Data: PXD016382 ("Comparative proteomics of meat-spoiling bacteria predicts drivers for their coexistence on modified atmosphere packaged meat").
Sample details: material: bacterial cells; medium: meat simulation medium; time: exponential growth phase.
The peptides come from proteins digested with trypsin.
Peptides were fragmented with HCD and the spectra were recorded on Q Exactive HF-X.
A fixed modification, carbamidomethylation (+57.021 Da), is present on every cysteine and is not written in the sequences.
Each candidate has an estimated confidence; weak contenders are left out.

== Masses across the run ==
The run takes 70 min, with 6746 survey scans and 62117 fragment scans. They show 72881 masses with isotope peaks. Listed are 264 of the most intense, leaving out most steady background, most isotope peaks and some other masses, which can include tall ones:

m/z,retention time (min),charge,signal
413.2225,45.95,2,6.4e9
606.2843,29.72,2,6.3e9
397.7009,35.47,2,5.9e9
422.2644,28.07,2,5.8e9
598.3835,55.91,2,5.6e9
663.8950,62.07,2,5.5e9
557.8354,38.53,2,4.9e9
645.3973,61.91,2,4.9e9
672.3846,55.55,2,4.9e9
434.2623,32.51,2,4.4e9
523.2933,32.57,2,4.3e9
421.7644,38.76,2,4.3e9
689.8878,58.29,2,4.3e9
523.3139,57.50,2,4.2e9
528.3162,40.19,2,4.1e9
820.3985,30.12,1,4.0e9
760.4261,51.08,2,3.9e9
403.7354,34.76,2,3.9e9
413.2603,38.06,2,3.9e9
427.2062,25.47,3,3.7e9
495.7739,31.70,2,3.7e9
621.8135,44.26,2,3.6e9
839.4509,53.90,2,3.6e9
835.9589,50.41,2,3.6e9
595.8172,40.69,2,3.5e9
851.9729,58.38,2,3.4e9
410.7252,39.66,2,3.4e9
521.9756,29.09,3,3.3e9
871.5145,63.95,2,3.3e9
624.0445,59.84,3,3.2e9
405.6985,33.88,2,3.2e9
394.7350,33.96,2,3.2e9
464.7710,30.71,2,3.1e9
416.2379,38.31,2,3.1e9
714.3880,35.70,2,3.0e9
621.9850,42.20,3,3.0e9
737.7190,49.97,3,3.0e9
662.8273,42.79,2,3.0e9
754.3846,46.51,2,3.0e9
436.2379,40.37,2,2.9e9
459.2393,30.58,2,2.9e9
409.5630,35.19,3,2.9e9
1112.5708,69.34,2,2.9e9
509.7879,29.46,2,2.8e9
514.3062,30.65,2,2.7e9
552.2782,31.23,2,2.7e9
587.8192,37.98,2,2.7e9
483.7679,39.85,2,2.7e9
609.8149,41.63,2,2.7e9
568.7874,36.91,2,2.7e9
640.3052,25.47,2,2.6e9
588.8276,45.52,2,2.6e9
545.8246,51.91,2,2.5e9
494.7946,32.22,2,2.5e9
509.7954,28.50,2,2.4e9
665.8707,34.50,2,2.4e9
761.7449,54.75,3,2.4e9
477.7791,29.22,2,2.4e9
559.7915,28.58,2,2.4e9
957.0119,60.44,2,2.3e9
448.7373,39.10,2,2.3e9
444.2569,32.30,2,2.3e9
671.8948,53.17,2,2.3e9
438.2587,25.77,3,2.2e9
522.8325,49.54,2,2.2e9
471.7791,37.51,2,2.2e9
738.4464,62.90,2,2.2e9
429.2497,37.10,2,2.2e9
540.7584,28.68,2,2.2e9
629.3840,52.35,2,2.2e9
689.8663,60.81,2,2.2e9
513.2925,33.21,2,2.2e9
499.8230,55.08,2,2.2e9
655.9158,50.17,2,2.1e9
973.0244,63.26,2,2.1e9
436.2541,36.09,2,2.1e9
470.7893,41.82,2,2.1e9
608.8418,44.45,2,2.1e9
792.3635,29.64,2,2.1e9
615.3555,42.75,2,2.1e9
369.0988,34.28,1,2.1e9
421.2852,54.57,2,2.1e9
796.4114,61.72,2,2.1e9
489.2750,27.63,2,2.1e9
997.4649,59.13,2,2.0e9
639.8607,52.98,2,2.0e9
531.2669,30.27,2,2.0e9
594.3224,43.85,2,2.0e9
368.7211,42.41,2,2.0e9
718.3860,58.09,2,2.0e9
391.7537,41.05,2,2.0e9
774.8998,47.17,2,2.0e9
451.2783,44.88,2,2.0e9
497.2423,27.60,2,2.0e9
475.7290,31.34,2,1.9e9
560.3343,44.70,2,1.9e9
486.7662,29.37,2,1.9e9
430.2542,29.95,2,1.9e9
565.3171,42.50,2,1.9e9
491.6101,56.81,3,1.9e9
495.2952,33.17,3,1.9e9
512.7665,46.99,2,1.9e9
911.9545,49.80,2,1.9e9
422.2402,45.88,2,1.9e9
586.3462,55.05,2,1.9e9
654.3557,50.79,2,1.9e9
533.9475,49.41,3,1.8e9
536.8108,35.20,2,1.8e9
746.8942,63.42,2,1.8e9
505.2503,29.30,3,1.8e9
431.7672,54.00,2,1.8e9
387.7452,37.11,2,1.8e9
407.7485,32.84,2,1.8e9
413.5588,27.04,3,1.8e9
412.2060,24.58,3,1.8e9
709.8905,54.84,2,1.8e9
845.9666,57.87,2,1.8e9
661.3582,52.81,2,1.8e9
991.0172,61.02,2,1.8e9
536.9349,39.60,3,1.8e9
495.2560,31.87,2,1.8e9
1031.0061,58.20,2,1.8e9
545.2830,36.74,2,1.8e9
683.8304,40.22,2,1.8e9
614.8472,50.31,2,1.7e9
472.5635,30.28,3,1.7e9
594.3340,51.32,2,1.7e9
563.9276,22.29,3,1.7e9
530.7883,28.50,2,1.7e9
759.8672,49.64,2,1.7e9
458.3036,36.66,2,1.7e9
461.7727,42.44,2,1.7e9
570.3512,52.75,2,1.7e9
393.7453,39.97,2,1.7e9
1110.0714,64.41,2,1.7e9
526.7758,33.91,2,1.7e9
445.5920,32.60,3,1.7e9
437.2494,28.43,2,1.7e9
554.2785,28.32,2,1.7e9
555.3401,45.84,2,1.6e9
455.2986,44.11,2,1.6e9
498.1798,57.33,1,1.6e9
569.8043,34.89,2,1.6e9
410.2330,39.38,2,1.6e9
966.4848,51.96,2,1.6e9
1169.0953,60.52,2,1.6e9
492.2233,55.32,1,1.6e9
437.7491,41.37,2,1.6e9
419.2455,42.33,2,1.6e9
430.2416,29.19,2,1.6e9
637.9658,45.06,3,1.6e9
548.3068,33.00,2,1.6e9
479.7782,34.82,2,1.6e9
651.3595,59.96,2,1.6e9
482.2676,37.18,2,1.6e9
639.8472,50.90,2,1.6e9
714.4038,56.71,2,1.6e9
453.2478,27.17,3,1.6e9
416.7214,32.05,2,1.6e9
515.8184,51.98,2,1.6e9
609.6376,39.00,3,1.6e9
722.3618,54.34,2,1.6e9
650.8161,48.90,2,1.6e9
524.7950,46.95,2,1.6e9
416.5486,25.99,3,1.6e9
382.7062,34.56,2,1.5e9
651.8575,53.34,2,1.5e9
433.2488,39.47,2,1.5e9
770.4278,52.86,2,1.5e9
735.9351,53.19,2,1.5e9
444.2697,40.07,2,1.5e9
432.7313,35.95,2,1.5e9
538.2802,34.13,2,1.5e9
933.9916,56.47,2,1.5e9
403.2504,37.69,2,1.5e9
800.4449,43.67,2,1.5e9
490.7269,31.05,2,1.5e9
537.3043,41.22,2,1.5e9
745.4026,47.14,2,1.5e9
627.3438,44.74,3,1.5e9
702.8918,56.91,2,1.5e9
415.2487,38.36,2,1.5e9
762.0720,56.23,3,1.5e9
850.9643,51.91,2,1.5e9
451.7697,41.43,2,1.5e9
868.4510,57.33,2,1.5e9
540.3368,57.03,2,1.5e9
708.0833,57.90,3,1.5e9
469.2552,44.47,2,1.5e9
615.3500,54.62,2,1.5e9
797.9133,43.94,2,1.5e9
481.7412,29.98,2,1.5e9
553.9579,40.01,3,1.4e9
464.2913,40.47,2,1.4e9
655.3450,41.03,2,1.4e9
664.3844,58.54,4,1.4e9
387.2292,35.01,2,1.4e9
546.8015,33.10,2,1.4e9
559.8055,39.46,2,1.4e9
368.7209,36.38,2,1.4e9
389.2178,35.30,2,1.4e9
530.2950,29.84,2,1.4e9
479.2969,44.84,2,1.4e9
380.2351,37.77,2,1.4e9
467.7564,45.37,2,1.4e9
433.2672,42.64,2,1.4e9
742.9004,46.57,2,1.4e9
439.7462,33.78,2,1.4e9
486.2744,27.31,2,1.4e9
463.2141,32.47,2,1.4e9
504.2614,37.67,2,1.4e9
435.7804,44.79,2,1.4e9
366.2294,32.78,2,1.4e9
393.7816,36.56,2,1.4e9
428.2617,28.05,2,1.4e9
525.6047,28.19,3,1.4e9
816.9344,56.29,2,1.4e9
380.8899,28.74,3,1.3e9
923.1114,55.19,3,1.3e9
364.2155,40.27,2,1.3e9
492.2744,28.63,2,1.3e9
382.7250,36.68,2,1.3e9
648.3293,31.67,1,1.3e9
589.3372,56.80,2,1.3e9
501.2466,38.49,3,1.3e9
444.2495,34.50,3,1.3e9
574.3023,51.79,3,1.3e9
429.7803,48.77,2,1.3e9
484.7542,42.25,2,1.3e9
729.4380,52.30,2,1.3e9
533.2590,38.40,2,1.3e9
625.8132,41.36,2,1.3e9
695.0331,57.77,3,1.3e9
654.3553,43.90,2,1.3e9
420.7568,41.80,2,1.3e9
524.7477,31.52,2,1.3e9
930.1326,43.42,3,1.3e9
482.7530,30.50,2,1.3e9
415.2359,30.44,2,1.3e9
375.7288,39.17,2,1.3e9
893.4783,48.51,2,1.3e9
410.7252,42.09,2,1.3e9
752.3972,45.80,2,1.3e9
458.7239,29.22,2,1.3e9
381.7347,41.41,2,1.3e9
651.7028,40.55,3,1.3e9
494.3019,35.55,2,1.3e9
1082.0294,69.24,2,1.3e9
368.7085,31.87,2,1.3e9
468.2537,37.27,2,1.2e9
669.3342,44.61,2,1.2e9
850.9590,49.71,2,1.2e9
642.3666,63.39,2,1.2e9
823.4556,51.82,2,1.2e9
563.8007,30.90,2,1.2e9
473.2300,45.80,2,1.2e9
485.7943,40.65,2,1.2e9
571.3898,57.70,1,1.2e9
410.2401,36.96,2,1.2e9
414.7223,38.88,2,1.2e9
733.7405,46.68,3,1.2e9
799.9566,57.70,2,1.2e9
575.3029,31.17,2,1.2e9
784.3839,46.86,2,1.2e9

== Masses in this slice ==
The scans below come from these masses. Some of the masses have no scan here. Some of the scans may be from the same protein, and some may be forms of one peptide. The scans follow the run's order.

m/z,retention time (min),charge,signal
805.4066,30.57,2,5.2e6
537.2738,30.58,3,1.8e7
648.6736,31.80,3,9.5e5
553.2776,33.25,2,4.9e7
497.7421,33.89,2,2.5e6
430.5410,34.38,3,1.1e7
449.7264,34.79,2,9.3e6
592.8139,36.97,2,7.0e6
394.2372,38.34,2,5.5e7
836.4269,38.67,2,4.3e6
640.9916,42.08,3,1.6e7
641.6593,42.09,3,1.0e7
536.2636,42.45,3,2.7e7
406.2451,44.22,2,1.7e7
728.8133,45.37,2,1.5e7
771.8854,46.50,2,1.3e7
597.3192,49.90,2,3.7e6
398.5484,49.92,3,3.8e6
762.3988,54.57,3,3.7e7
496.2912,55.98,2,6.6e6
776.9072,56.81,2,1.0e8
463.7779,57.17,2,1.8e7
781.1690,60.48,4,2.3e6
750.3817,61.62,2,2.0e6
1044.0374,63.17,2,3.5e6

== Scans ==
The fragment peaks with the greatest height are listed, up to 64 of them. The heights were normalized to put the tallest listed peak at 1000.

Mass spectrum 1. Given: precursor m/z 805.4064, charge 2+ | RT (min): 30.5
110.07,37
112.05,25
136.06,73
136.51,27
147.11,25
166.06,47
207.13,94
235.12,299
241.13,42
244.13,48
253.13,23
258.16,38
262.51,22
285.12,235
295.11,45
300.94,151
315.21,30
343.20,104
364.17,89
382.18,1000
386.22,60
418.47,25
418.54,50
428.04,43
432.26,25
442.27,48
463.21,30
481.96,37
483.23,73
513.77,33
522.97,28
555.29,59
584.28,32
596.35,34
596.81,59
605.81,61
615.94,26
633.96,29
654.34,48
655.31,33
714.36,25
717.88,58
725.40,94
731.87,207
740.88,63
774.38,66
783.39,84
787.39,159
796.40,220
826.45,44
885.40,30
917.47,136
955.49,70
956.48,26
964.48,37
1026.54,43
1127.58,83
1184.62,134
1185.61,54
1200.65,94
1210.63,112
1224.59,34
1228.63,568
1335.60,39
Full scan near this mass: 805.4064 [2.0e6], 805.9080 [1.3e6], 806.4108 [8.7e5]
Best match: TRQPLETEATTPHE (almost certain)
Source protein: Branched-chain amino acid ABC transporter (CKN69_04710, A0A2R8A3S2)
Fragment assignments: 110.07 -> immonium H | 207.13 -> PH-CO internal | 235.12 -> PH internal | 241.13 -> b(2)-NH3 | 258.16 -> b(2) | 285.12 -> y(2) | 364.17 -> y(3)-H2O | 382.18 -> y(3) | 386.22 -> b(3) | 483.23 -> y(4) | 513.77 -> b(9)(2+) | 555.29 -> b(10)-H2O(2+) | 584.28 -> y(5) | 596.35 -> b(5) | 605.81 -> b(11)-H2O(2+) | 654.34 -> b(12)-H2O(2+) | 655.31 -> y(6) | 725.40 -> b(6) | 731.87 -> b(13)(2+) | 796.40 -> precursor-H2O(2+) | 826.45 -> b(7) | 885.40 -> y(8) | 955.49 -> b(8) | 1026.54 -> b(9) | 1127.58 -> b(10) | 1210.63 -> b(11)-H2O | 1224.59 -> y(11) | 1228.63 -> b(11) | 1335.60 -> y(12)-NH3

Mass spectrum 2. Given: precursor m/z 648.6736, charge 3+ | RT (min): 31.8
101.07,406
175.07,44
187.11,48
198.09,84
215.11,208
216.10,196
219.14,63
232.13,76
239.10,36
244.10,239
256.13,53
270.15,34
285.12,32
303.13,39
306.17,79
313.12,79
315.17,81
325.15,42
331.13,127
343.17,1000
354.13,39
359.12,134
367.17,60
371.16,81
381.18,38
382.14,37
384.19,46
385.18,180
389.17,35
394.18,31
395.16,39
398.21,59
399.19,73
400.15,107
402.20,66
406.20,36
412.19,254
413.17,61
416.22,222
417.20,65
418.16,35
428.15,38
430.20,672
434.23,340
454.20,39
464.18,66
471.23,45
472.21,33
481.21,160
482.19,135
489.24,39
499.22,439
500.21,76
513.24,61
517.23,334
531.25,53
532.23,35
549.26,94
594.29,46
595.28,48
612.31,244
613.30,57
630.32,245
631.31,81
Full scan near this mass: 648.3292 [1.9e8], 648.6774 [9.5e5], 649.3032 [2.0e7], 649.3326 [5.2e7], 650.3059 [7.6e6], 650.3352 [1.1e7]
Best match: unidentified

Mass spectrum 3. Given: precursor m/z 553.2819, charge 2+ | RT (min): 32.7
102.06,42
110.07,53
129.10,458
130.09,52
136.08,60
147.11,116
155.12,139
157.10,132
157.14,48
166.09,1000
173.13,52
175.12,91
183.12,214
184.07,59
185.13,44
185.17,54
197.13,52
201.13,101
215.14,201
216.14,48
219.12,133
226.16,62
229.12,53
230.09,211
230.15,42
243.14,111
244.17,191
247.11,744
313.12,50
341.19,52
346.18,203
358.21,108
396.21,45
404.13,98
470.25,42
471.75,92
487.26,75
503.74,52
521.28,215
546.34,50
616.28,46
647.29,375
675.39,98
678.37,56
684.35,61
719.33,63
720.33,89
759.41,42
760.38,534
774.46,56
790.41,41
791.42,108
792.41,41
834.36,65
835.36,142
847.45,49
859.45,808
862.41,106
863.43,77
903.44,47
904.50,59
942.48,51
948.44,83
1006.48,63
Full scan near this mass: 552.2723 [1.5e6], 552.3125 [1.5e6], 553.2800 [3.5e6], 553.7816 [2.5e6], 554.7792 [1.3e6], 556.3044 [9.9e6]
Best match: VM(+15.99)VICENPK (almost certain)
Source protein: Large ribosomal subunit protein bL36 (rpmJ, A0A4R9CJX0)
Fragment assignments: 102.06 -> immonium E | 129.10 -> y(1)-H2O | 130.09 -> y(1)-NH3 | 147.11 -> y(1) | 183.12 -> b(2)-CH4SO | 219.12 -> a(2) | 226.16 -> y(2)-H2O | 244.17 -> y(2) | 247.11 -> b(2) | 341.19 -> y(3)-NH3 | 346.18 -> b(3) | 358.21 -> y(3) | 404.13 -> CEN internal | 487.26 -> y(4) | 521.28 -> precursor-CH4SO(2+) | 647.29 -> y(5) | 760.38 -> y(6) | 859.45 -> y(7) | 942.48 -> y(8)-CH4SO | 1006.48 -> y(8)

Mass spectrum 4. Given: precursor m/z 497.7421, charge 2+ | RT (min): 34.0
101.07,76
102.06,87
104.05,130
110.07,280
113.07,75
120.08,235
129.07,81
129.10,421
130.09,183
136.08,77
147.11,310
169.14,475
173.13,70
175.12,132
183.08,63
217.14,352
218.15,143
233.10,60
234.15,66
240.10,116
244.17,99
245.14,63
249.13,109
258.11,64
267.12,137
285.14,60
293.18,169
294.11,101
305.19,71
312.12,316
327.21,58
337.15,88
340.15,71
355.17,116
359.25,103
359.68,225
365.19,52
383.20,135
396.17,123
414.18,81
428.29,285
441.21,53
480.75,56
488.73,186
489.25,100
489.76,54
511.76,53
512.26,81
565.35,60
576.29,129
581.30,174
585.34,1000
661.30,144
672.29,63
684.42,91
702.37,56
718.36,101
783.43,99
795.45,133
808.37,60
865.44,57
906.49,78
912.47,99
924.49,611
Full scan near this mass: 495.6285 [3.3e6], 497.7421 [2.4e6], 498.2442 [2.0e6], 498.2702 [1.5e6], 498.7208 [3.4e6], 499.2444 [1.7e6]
Best match: EFHFEASK (almost certain)
Source protein: HAD family hydrolase (CKN69_09405, A0A7Z8CX83)
Fragment assignments: 102.06 -> a(1) | 110.07 -> immonium H | 120.08 -> immonium F | 129.10 -> y(1)-H2O | 130.09 -> y(1)-NH3 | 147.11 -> y(1) | 234.15 -> y(2) | 249.13 -> a(2) | 305.19 -> y(3) | 359.68 -> y(6)(2+) | 396.17 -> b(3)-H2O | 414.18 -> b(3) | 488.73 -> precursor-H2O(2+) | 581.30 -> y(5) | 672.29 -> b(5)-H2O | 718.36 -> y(6) | 865.44 -> y(7)

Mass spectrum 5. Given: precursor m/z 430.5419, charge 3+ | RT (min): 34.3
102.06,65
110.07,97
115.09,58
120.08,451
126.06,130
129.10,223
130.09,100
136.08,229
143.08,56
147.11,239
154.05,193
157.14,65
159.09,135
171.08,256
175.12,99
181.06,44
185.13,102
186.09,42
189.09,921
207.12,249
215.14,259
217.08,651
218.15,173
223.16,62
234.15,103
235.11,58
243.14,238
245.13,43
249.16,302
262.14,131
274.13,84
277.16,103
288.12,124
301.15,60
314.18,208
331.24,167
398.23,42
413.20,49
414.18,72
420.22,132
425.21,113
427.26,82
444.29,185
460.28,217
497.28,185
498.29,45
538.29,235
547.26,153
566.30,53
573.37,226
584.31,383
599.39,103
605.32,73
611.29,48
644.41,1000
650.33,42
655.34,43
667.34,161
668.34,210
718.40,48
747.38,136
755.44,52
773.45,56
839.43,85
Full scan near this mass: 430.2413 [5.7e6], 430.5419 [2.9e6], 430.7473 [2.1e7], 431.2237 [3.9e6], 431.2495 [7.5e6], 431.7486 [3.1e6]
Best match: FSTDPSWNAHK (highly likely)
Source protein: Branched-chain amino acid ABC transporter (CKN69_04710, A0A2R8A3S2)
Fragment assignments: 110.07 -> immonium H | 120.08 -> immonium F | 129.10 -> y(1)-H2O | 130.09 -> y(1)-NH3 | 147.11 -> y(1) | 159.09 -> immonium W | 207.12 -> a(2) | 235.11 -> b(2) | 420.22 -> y(7)(2+) | 655.34 -> y(5) | 839.43 -> y(7)
Probable co-eluting peptide: SEAIEIAK, 2+, precursor 430.75. Ions: 217.08 -> b(2) | 218.15 -> y(2) | 288.12 -> b(3) | 331.24 -> y(3) | 460.28 -> y(4) | 573.37 -> y(5) | 644.41 -> y(6) | 773.45 -> y(7)

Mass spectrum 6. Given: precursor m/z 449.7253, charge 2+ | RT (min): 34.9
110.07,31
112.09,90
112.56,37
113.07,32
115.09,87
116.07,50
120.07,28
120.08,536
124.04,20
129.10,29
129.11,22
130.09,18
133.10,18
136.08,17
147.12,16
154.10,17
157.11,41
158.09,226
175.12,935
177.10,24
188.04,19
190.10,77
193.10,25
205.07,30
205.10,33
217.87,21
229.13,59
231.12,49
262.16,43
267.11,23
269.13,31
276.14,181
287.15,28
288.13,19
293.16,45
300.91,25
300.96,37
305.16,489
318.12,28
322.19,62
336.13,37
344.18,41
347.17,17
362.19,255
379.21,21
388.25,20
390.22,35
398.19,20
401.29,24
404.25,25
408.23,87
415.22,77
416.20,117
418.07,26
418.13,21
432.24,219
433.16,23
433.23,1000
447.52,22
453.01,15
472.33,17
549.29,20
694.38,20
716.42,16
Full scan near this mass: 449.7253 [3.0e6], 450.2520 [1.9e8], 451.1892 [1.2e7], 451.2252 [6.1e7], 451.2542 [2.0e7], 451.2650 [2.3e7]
Best match: not identified

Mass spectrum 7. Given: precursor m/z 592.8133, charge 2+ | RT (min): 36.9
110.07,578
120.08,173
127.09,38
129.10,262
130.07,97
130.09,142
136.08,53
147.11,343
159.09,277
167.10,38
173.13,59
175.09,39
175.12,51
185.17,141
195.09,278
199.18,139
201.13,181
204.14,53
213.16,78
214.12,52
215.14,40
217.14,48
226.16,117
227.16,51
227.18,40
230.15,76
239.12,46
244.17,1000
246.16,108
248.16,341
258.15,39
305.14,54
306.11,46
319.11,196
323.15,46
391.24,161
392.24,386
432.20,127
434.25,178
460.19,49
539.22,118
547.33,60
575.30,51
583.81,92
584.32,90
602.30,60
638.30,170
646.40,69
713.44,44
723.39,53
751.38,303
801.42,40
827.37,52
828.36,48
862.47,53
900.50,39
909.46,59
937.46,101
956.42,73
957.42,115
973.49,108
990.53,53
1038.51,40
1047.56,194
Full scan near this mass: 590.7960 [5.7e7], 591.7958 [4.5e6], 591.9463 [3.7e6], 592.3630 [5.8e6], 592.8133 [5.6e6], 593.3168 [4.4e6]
Best match: HGQTDVLWTK (almost certain)
Source protein: Alpha/beta hydrolase (MX635_10060, A0AAW8RAP7)
Fragment assignments: 110.07 -> immonium H | 129.10 -> y(1)-H2O | 130.09 -> y(1)-NH3 | 147.11 -> y(1) | 159.09 -> immonium W | 167.10 -> a(2) | 185.17 -> VL-CO internal | 195.09 -> b(2) | 213.16 -> VL internal | 230.15 -> y(2)-H2O | 248.16 -> y(2) | 305.14 -> b(3)-H2O | 323.15 -> b(3) | 434.25 -> y(3) | 539.22 -> b(5) | 547.33 -> y(4) | 583.81 -> precursor-H2O(2+) | 638.30 -> b(6) | 646.40 -> y(5) | 723.39 -> a(7) | 751.38 -> b(7) | 862.47 -> y(7) | 909.46 -> a(8) | 937.46 -> b(8) | 990.53 -> y(8) | 1038.51 -> b(9) | 1047.56 -> y(9)

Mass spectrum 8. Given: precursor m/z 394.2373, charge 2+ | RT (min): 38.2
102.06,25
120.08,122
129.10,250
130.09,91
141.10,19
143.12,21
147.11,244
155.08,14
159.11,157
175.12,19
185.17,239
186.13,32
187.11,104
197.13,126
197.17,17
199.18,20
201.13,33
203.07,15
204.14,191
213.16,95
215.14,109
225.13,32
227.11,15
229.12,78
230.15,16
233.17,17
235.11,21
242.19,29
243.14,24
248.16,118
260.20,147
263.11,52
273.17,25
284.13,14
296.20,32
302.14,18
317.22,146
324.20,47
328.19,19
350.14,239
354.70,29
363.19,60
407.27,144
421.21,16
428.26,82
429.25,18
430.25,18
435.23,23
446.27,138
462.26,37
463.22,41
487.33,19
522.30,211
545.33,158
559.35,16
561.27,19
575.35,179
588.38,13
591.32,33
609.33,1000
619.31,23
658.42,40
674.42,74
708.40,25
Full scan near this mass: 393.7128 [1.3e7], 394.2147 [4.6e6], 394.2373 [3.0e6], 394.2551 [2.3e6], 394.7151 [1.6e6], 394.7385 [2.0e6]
Best match: ELVEIGK (highly likely)
Fragment assignments: 102.06 -> a(1) | 129.10 -> y(1)-H2O | 130.09 -> y(1)-NH3 | 147.11 -> y(1) | 186.13 -> y(2)-H2O | 187.11 -> y(2)-NH3 | 204.14 -> y(2) | 215.14 -> a(2) | 225.13 -> b(2)-H2O | 243.14 -> b(2) | 273.17 -> y(5)(2+) | 317.22 -> y(3) | 324.20 -> b(3)-H2O | 428.26 -> y(4)-H2O | 446.27 -> y(4) | 545.33 -> y(5) | 658.42 -> y(6)

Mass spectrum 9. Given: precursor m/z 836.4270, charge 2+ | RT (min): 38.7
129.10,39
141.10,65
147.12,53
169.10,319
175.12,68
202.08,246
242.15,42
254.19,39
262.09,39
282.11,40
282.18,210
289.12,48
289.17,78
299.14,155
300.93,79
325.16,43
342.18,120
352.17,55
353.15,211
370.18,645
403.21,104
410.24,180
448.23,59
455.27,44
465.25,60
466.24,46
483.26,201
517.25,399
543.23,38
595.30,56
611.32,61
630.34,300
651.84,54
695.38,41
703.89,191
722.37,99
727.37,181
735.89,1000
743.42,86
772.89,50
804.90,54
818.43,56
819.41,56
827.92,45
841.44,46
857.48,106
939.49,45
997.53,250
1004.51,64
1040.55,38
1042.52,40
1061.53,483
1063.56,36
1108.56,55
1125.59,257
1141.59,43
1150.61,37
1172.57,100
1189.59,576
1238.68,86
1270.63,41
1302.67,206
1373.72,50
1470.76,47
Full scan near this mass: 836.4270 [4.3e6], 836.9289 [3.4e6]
Best match: SNPAIQGM(+15.99)NIINNNR (almost certain)
Source protein: HIT family protein (MX635_07325, A0AAW8RDK6)
Fragment assignments: 141.10 -> PA-CO internal | 169.10 -> PA internal | 175.12 -> y(1) | 202.08 -> b(2) | 242.15 -> IQ internal | 262.09 -> M(+15.99)N internal | 282.11 -> b(3)-NH3 | 282.18 -> PAI internal | 289.17 -> y(2) | 299.14 -> b(3) | 342.18 -> a(4) | 352.17 -> b(4)-H2O | 353.15 -> b(4)-NH3 | 370.18 -> b(4) | 403.21 -> y(3) | 410.24 -> PAIQ internal | 455.27 -> a(5) | 465.25 -> b(5)-H2O | 466.24 -> b(5)-NH3 | 483.26 -> b(5) | 517.25 -> y(4) | 595.30 -> y(10)(2+) | 611.32 -> b(6) | 630.34 -> y(5) | 651.84 -> y(11)(2+) | 703.89 -> y(13)-CH4SO(2+) | 727.37 -> y(13)-NH3(2+) | 735.89 -> y(13)(2+) | 743.42 -> y(6) | 827.92 -> precursor-NH3(2+) | 857.48 -> y(7) | 997.53 -> y(9)-CH4SO | 1004.51 -> y(8) | 1042.52 -> b(10) | 1061.53 -> y(9) | 1125.59 -> y(10)-CH4SO | 1172.57 -> y(10)-NH3 | 1189.59 -> y(10) | 1238.68 -> y(11)-CH4SO | 1302.67 -> y(11) | 1373.72 -> y(12) | 1470.76 -> y(13)

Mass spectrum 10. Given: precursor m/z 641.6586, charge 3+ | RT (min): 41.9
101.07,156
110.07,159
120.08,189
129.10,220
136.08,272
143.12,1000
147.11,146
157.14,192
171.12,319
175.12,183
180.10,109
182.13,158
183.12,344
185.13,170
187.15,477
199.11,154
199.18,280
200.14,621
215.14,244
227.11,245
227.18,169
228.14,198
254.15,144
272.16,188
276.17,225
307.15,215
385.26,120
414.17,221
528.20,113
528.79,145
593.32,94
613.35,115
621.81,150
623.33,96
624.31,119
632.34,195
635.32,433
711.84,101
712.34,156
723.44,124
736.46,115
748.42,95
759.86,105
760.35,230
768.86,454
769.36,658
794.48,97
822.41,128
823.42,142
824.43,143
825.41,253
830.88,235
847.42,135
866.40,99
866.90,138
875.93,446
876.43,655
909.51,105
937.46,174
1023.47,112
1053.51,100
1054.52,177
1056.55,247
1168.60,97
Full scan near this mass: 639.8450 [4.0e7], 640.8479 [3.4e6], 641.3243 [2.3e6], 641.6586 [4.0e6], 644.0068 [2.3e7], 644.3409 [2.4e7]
Best match: KTPEHYYQQISQICK (highly likely)
Source protein: a variant or close relative of Post-transcriptional regulator (CKN69_12385, A0A5F0MT13)
Fragment assignments: 101.07 -> immonium Q | 110.07 -> immonium H | 129.10 -> y(1)-H2O | 136.08 -> immonium Y | 147.11 -> y(1) | 307.15 -> y(2) | 593.32 -> b(5) | 635.32 -> y(5) | 748.42 -> y(6) | 847.42 -> y(13)(2+)

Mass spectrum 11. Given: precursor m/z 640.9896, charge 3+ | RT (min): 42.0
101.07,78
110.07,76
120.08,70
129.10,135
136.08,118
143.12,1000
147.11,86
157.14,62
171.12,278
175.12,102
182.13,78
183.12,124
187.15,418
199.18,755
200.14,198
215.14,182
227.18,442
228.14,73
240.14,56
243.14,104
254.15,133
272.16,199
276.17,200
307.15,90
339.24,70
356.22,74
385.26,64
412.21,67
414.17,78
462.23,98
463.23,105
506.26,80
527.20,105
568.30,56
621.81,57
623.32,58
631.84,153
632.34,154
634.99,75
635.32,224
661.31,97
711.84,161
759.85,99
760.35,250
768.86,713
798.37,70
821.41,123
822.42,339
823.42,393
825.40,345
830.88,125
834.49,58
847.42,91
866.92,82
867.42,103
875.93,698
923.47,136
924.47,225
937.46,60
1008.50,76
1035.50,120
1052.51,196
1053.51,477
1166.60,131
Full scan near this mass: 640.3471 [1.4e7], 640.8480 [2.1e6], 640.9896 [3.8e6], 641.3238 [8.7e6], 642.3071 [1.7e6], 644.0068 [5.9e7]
Best match: QVPEHYYQQISQICK (highly likely)
Source protein: Post-transcriptional regulator (CKN69_12385, A0A5F0MT13)
Fragment assignments: 101.07 -> a(1) | 110.07 -> immonium H | 129.10 -> y(1)-H2O | 136.08 -> immonium Y | 147.11 -> y(1) | 200.14 -> a(2) | 228.14 -> b(2) | 307.15 -> y(2) | 634.99 -> precursor-H2O(3+) | 635.32 -> y(5) | 847.42 -> y(13)(2+)

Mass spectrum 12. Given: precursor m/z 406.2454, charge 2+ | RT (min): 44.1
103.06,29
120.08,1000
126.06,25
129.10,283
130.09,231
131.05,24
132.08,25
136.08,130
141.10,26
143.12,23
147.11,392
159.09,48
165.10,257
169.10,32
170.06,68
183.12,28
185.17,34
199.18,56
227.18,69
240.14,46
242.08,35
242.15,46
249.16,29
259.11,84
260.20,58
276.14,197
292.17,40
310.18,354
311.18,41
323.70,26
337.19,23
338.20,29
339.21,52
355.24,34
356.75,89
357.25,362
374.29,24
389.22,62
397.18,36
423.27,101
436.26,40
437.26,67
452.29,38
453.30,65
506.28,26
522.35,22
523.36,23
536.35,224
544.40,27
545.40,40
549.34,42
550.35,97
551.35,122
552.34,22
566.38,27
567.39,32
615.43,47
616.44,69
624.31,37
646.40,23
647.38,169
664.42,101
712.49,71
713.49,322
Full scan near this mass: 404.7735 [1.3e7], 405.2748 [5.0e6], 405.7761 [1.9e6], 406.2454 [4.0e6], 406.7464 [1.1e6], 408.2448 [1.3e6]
Best match: unassigned

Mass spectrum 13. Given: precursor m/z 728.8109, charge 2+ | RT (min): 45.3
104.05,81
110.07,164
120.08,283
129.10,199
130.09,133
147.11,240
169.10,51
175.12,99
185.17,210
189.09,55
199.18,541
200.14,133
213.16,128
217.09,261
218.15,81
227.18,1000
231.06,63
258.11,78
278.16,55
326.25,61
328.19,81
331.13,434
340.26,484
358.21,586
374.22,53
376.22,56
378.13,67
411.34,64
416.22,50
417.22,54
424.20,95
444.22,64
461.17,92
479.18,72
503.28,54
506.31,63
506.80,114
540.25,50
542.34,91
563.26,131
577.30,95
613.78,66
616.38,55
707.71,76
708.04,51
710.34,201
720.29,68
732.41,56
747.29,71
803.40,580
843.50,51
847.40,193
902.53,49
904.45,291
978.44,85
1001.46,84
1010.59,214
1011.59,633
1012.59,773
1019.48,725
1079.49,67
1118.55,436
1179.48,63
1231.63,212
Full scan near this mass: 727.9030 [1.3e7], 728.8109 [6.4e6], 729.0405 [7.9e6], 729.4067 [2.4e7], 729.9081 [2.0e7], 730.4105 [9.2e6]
Best match: DDFTMHFGNNMK (almost certain)
Source protein: HIT family protein (MX635_07325, A0AAW8RDK6)
Fragment assignments: 104.05 -> immonium M | 110.07 -> immonium H | 120.08 -> immonium F | 129.10 -> y(1)-H2O | 130.09 -> y(1)-NH3 | 147.11 -> y(1) | 231.06 -> b(2) | 278.16 -> y(2) | 378.13 -> b(3) | 424.20 -> y(7)(2+) | 461.17 -> b(4)-H2O | 479.18 -> b(4) | 540.25 -> y(9)(2+) | 563.26 -> y(5) | 613.78 -> y(10)(2+) | 710.34 -> y(6) | 720.29 -> precursor-NH3(2+) | 747.29 -> b(6) | 847.40 -> y(7) | 978.44 -> y(8) | 1079.49 -> y(9) | 1179.48 -> b(10)

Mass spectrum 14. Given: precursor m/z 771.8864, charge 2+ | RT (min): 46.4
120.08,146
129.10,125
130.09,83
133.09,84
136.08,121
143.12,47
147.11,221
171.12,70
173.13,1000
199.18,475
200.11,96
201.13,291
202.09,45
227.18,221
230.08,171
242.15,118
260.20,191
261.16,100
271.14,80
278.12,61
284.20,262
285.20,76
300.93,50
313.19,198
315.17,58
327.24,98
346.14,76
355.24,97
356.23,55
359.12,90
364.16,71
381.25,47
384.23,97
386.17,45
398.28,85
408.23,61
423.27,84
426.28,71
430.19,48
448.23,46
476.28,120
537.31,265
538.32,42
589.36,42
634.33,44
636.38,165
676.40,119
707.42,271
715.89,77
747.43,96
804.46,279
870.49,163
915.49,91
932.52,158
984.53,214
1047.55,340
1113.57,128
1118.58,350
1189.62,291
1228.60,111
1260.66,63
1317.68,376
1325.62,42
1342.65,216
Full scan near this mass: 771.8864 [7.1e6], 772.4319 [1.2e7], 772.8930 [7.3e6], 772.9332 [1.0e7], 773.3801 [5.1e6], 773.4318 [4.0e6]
Best match: SINDENYAVNYLK (almost certain)
Source protein: Branched-chain amino acid ABC transporter (CKN69_04710, A0A2R8A3S2)
Fragment assignments: 129.10 -> y(1)-H2O | 130.09 -> y(1)-NH3 | 136.08 -> immonium Y | 147.11 -> y(1) | 173.13 -> a(2) | 201.13 -> b(2) | 260.20 -> y(2) | 315.17 -> b(3) | 359.12 -> NDE internal | 423.27 -> y(3) | 448.23 -> NYAV internal | 537.31 -> y(4) | 636.38 -> y(5) | 707.42 -> y(6) | 870.49 -> y(7) | 984.53 -> y(8) | 1113.57 -> y(9) | 1228.60 -> y(10) | 1325.62 -> y(11)-NH3 | 1342.65 -> y(11)
Probable co-eluting peptide: ILGAAADQGASLSEIK, 2+, precursor 772.43. Ions: 227.18 -> b(2) | 284.20 -> b(3) | 355.24 -> b(4) | 426.28 -> b(5) | 476.28 -> y(4) | 589.36 -> y(5) | 676.40 -> y(6) | 804.46 -> y(8) | 932.52 -> y(9) | 1047.55 -> y(10) | 1118.58 -> y(11) | 1189.62 -> y(12) | 1260.66 -> y(13) | 1317.68 -> y(14)

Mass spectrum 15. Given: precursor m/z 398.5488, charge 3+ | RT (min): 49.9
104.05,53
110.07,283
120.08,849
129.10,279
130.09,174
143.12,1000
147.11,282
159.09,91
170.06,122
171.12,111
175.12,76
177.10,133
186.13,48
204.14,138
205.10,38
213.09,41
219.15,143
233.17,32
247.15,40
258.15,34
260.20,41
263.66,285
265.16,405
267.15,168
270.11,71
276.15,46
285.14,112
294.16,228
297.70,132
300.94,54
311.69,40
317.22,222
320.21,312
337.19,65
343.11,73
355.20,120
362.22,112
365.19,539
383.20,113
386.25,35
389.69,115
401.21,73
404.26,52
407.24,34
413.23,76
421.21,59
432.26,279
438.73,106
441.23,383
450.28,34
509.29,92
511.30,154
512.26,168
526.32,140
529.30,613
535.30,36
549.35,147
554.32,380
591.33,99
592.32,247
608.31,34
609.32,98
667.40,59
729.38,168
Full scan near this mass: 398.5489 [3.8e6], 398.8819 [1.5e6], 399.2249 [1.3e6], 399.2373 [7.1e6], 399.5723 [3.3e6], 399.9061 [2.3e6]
Best match: GIFFHGMSLGK (almost certain)
Source protein: Alpha/beta hydrolase (MX635_10060, A0AAW8RAP7)
Fragment assignments: 104.05 -> immonium M | 110.07 -> immonium H | 120.08 -> immonium F | 129.10 -> y(1)-H2O | 130.09 -> y(1)-NH3 | 143.12 -> a(2) | 147.11 -> y(1) | 171.12 -> b(2) | 186.13 -> y(2)-H2O | 204.14 -> y(2) | 258.15 -> SLG internal | 285.14 -> FH internal | 317.22 -> y(3) | 365.19 -> y(7)(2+) | 386.25 -> y(4)-H2O | 404.26 -> y(4) | 438.73 -> y(8)(2+) | 512.26 -> y(9)(2+) | 535.30 -> y(5) | 592.32 -> y(6) | 729.38 -> y(7)

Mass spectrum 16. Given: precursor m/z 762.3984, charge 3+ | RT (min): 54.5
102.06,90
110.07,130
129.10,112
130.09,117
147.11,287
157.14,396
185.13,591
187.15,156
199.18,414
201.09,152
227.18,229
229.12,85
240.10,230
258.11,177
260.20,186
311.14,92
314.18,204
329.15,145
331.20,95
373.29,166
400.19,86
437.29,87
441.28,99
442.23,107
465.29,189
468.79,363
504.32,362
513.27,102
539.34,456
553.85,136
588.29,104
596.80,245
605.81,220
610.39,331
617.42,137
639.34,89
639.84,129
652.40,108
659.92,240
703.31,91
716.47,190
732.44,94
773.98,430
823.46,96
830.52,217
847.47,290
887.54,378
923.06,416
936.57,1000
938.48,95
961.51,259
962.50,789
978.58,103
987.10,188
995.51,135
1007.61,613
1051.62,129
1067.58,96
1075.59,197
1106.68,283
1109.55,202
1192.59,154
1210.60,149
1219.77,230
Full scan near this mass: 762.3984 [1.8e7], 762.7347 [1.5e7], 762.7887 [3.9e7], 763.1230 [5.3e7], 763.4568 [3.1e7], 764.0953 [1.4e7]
Best match: unidentified

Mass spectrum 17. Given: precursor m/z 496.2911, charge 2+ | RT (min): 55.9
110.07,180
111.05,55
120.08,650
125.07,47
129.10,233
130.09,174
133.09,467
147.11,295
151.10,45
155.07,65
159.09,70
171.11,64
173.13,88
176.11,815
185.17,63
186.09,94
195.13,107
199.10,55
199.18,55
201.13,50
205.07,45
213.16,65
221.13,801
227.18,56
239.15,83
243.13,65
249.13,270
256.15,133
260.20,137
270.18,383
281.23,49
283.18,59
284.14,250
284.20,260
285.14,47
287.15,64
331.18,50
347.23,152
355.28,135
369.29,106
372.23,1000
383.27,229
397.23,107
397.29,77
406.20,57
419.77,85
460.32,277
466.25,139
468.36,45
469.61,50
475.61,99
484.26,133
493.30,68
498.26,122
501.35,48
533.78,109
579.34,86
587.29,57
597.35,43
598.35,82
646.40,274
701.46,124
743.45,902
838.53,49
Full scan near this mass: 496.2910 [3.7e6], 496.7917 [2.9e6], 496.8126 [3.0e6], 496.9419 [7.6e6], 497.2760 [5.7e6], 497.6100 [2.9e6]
Best match: FTPWLSLK (almost certain)
Source protein: Post-transcriptional regulator (CKN69_12385, A0A5F0MT13)
Fragment assignments: 120.08 -> immonium F | 129.10 -> y(1)-H2O | 130.09 -> y(1)-NH3 | 147.11 -> y(1) | 159.09 -> immonium W | 173.13 -> LS-CO internal | 201.13 -> LS internal | 221.13 -> a(2) | 249.13 -> b(2) | 256.15 -> PW-CO internal | 260.20 -> y(2) | 284.14 -> PW internal | 347.23 -> y(3) | 372.23 -> y(6)(2+) | 397.23 -> PWL internal | 460.32 -> y(4) | 484.26 -> PWLS internal | 597.35 -> PWLSL internal | 646.40 -> y(5) | 743.45 -> y(6)

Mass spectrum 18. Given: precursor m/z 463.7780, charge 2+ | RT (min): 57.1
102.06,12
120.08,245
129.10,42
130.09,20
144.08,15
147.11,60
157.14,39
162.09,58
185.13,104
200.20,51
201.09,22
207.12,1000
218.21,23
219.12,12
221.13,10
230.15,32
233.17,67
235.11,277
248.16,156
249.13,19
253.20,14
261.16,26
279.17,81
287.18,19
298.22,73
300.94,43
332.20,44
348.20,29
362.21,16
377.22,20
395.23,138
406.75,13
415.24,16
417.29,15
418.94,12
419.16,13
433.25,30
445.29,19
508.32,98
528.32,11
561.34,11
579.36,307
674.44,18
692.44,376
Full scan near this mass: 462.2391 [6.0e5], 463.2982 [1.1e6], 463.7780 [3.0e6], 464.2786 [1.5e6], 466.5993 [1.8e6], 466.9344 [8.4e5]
Best match: SFIALFTK (almost certain)
Source protein: Branched-chain amino acid ABC transporter (CKN69_04710, A0A2R8A3S2)
Fragment assignments: 120.08 -> immonium F | 129.10 -> y(1)-H2O | 130.09 -> y(1)-NH3 | 147.11 -> y(1) | 157.14 -> IA-CO internal | 185.13 -> IA internal | 207.12 -> a(2) | 221.13 -> FT-CO internal | 230.15 -> y(2)-H2O | 233.17 -> FI-CO internal | 235.11 -> b(2) | 248.16 -> y(2) | 249.13 -> FT internal | 261.16 -> FI internal | 298.22 -> IAL internal | 332.20 -> FIA internal | 348.20 -> b(3) | 362.21 -> LFT internal | 377.22 -> y(3)-H2O | 395.23 -> y(3) | 433.25 -> ALFT internal | 445.29 -> FIAL internal | 508.32 -> y(4) | 561.34 -> y(5)-H2O | 579.36 -> y(5) | 674.44 -> y(6)-H2O | 692.44 -> y(6)

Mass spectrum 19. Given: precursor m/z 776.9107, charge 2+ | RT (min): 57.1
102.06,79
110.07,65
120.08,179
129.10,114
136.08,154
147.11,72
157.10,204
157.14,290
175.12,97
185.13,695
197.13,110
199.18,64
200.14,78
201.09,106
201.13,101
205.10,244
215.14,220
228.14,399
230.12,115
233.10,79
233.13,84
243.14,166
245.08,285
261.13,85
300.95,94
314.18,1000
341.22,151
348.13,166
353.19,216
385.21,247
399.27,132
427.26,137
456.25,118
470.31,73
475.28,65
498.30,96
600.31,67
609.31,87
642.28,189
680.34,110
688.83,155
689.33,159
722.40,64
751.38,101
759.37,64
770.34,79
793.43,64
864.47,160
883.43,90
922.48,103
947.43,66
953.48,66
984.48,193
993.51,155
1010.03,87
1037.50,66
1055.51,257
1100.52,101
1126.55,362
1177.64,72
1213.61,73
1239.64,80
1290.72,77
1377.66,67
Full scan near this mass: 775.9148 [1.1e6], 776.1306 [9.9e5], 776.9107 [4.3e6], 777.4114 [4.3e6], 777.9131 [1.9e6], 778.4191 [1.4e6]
Best match: LAEIAATIQHELED (almost certain)
Source protein: HIT family protein (MX635_07325, A0AAW8RDK6)
Fragment assignments: 102.06 -> immonium E | 110.07 -> immonium H | 157.14 -> a(2) | 185.13 -> b(2) | 197.13 -> TI-H2O internal | 201.09 -> AE internal | 215.14 -> TI internal | 243.14 -> EI internal | 245.08 -> y(2)-H2O | 314.18 -> b(3) | 385.21 -> AEIA internal | 399.27 -> a(4) | 427.26 -> b(4) | 470.31 -> a(5) | 498.30 -> b(5) | 642.28 -> y(5) | 770.34 -> y(6) | 883.43 -> y(7) | 984.48 -> y(8) | 1037.50 -> y(9)-H2O | 1055.51 -> y(9) | 1126.55 -> y(10) | 1177.64 -> b(11) | 1239.64 -> y(11) | 1290.72 -> b(12)

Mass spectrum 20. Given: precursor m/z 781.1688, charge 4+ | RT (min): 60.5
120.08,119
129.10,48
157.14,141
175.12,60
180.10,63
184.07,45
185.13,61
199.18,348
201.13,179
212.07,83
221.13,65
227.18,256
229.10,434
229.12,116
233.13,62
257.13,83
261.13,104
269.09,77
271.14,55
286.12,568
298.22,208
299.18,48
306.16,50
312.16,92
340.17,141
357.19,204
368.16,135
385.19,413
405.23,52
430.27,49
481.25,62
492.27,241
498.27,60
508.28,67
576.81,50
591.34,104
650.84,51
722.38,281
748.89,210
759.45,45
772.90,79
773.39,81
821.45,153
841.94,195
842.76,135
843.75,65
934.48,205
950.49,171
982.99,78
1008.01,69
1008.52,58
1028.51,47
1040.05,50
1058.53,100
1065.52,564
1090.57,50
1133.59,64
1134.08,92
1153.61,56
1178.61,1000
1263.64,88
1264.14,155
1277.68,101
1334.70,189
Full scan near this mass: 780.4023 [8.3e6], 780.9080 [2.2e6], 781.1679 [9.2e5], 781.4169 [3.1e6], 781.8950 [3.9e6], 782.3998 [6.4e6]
Best match: none found

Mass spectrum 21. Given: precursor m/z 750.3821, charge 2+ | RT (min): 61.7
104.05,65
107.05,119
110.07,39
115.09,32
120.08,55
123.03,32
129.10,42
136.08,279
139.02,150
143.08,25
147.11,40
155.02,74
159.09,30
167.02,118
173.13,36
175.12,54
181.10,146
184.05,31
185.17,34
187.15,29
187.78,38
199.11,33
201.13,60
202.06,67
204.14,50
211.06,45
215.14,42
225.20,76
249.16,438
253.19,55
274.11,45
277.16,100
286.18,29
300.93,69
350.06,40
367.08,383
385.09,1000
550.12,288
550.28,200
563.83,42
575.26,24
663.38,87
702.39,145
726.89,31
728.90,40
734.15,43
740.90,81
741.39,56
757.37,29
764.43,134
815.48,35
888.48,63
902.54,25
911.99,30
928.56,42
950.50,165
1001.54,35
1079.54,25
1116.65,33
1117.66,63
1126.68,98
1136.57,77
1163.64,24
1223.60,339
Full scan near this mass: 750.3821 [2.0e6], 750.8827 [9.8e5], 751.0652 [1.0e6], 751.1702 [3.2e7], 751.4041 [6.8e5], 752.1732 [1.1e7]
Best match: YISGEWTLPFMR (almost certain)
Source protein: HAD family hydrolase (CKN69_09405, A0A7Z8CX83)
Fragment assignments: 104.05 -> immonium M | 120.08 -> immonium F | 136.08 -> immonium Y | 159.09 -> immonium W | 175.12 -> y(1) | 249.16 -> a(2) | 274.11 -> SGE internal | 277.16 -> b(2) | 550.28 -> y(4) | 663.38 -> y(5) | 764.43 -> y(6) | 950.50 -> y(7) | 1079.54 -> y(8) | 1136.57 -> y(9) | 1223.60 -> y(10)

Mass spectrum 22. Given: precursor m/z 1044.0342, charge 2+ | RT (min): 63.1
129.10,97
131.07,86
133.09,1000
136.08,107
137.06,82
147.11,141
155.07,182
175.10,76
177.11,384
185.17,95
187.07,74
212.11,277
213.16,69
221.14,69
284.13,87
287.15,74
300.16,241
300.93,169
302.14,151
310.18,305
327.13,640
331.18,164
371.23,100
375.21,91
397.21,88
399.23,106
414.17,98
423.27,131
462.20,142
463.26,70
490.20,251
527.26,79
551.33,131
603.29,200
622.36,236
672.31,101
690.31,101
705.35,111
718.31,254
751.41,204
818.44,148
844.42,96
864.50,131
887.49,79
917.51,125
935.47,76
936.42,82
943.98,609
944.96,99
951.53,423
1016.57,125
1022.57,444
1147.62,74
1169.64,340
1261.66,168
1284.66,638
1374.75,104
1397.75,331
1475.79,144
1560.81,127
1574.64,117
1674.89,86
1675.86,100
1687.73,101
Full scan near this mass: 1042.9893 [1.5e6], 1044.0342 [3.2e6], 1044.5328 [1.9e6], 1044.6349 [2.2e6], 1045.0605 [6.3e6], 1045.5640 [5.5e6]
Best match: LSPNDYLDFASLEAQIYK (almost certain)
Source protein: Post-transcriptional regulator (CKN69_12385, A0A5F0MT13)
Fragment assignments: 129.10 -> y(1)-H2O | 136.08 -> immonium Y | 147.11 -> y(1) | 310.18 -> y(2) | 327.13 -> PND internal | 414.17 -> SPND internal | 423.27 -> y(3) | 490.20 -> PNDY internal | 551.33 -> y(4) | 603.29 -> PNDYL internal | 622.36 -> y(5) | 672.31 -> b(6)-H2O | 690.31 -> b(6) | 718.31 -> PNDYLD internal | 751.41 -> y(6) | 864.50 -> y(7) | 935.47 -> y(16)-NH3(2+) | 943.98 -> y(16)(2+) | 951.53 -> y(8) | 1022.57 -> y(9) | 1169.64 -> y(10) | 1284.66 -> y(11) | 1397.75 -> y(12) | 1560.81 -> y(13)

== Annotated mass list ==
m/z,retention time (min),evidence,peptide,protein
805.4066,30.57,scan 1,TRQPLETEATTPHE,Branched-chain amino acid ABC transporter (A0A2R8A3S2)
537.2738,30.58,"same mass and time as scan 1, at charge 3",TRQPLETEATTPHE,Branched-chain amino acid ABC transporter (A0A2R8A3S2)
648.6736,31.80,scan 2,unlabelled,-
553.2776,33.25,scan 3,VM(+15.99)VICENPK,rpmJ
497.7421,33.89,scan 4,EFHFEASK,HAD family hydrolase (A0A7Z8CX83)
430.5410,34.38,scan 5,FSTDPSWNAHK,Branched-chain amino acid ABC transporter (A0A2R8A3S2)
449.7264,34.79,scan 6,unlabelled,-
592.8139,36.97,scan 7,HGQTDVLWTK,Alpha/beta hydrolase (A0AAW8RAP7)
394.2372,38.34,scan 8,ELVEIGK,-
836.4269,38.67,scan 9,SNPAIQGM(+15.99)NIINNNR,HIT family protein (A0AAW8RDK6)
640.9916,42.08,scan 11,QVPEHYYQQISQICK,Post-transcriptional regulator (A0A5F0MT13)
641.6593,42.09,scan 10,KTPEHYYQQISQICK,a variant or close relative of Post-transcriptional regulator (A0A5F0MT13)
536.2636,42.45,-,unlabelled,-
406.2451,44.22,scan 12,unlabelled,-
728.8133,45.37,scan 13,DDFTMHFGNNMK,HIT family protein (A0AAW8RDK6)
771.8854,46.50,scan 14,SINDENYAVNYLK,Branched-chain amino acid ABC transporter (A0A2R8A3S2)
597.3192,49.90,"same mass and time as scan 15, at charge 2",GIFFHGMSLGK,Alpha/beta hydrolase (A0AAW8RAP7)
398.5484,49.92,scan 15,GIFFHGMSLGK,Alpha/beta hydrolase (A0AAW8RAP7)
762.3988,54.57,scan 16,unlabelled,-
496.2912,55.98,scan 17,FTPWLSLK,Post-transcriptional regulator (A0A5F0MT13)
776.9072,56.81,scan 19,LAEIAATIQHELED,HIT family protein (A0AAW8RDK6)
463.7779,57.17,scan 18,SFIALFTK,Branched-chain amino acid ABC transporter (A0A2R8A3S2)
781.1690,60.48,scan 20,unlabelled,-
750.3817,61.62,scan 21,YISGEWTLPFMR,HAD family hydrolase (A0A7Z8CX83)
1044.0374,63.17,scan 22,LSPNDYLDFASLEAQIYK,Post-transcriptional regulator (A0A5F0MT13)

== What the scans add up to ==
- Scans 1, 5, 14 and 18: 4 peptides of Branched-chain amino acid ABC transporter (CKN69_04710, A0A2R8A3S2). These scans cover residues 101-132 and 243-256 of its 256 residues.
- Scans 4 and 21: 2 peptides of HAD family hydrolase (CKN69_09405, A0A7Z8CX83). These scans cover residues 55-66 and 172-179 of its 238 residues.
- Scans 7 and 15: 2 peptides of Alpha/beta hydrolase (MX635_10060, A0AAW8RAP7). These scans cover residues 121-131 and 170-179 of its 203 residues.
- Scans 9, 13 and 19: 3 peptides of HIT family protein (MX635_07325, A0AAW8RDK6). These scans cover residues 75-89, 111-122 and 129-142 of its 142 residues.
- Scans 10, 11, 17 and 22: 4 peptides of Post-transcriptional regulator (CKN69_12385, A0A5F0MT13) or of its close relatives.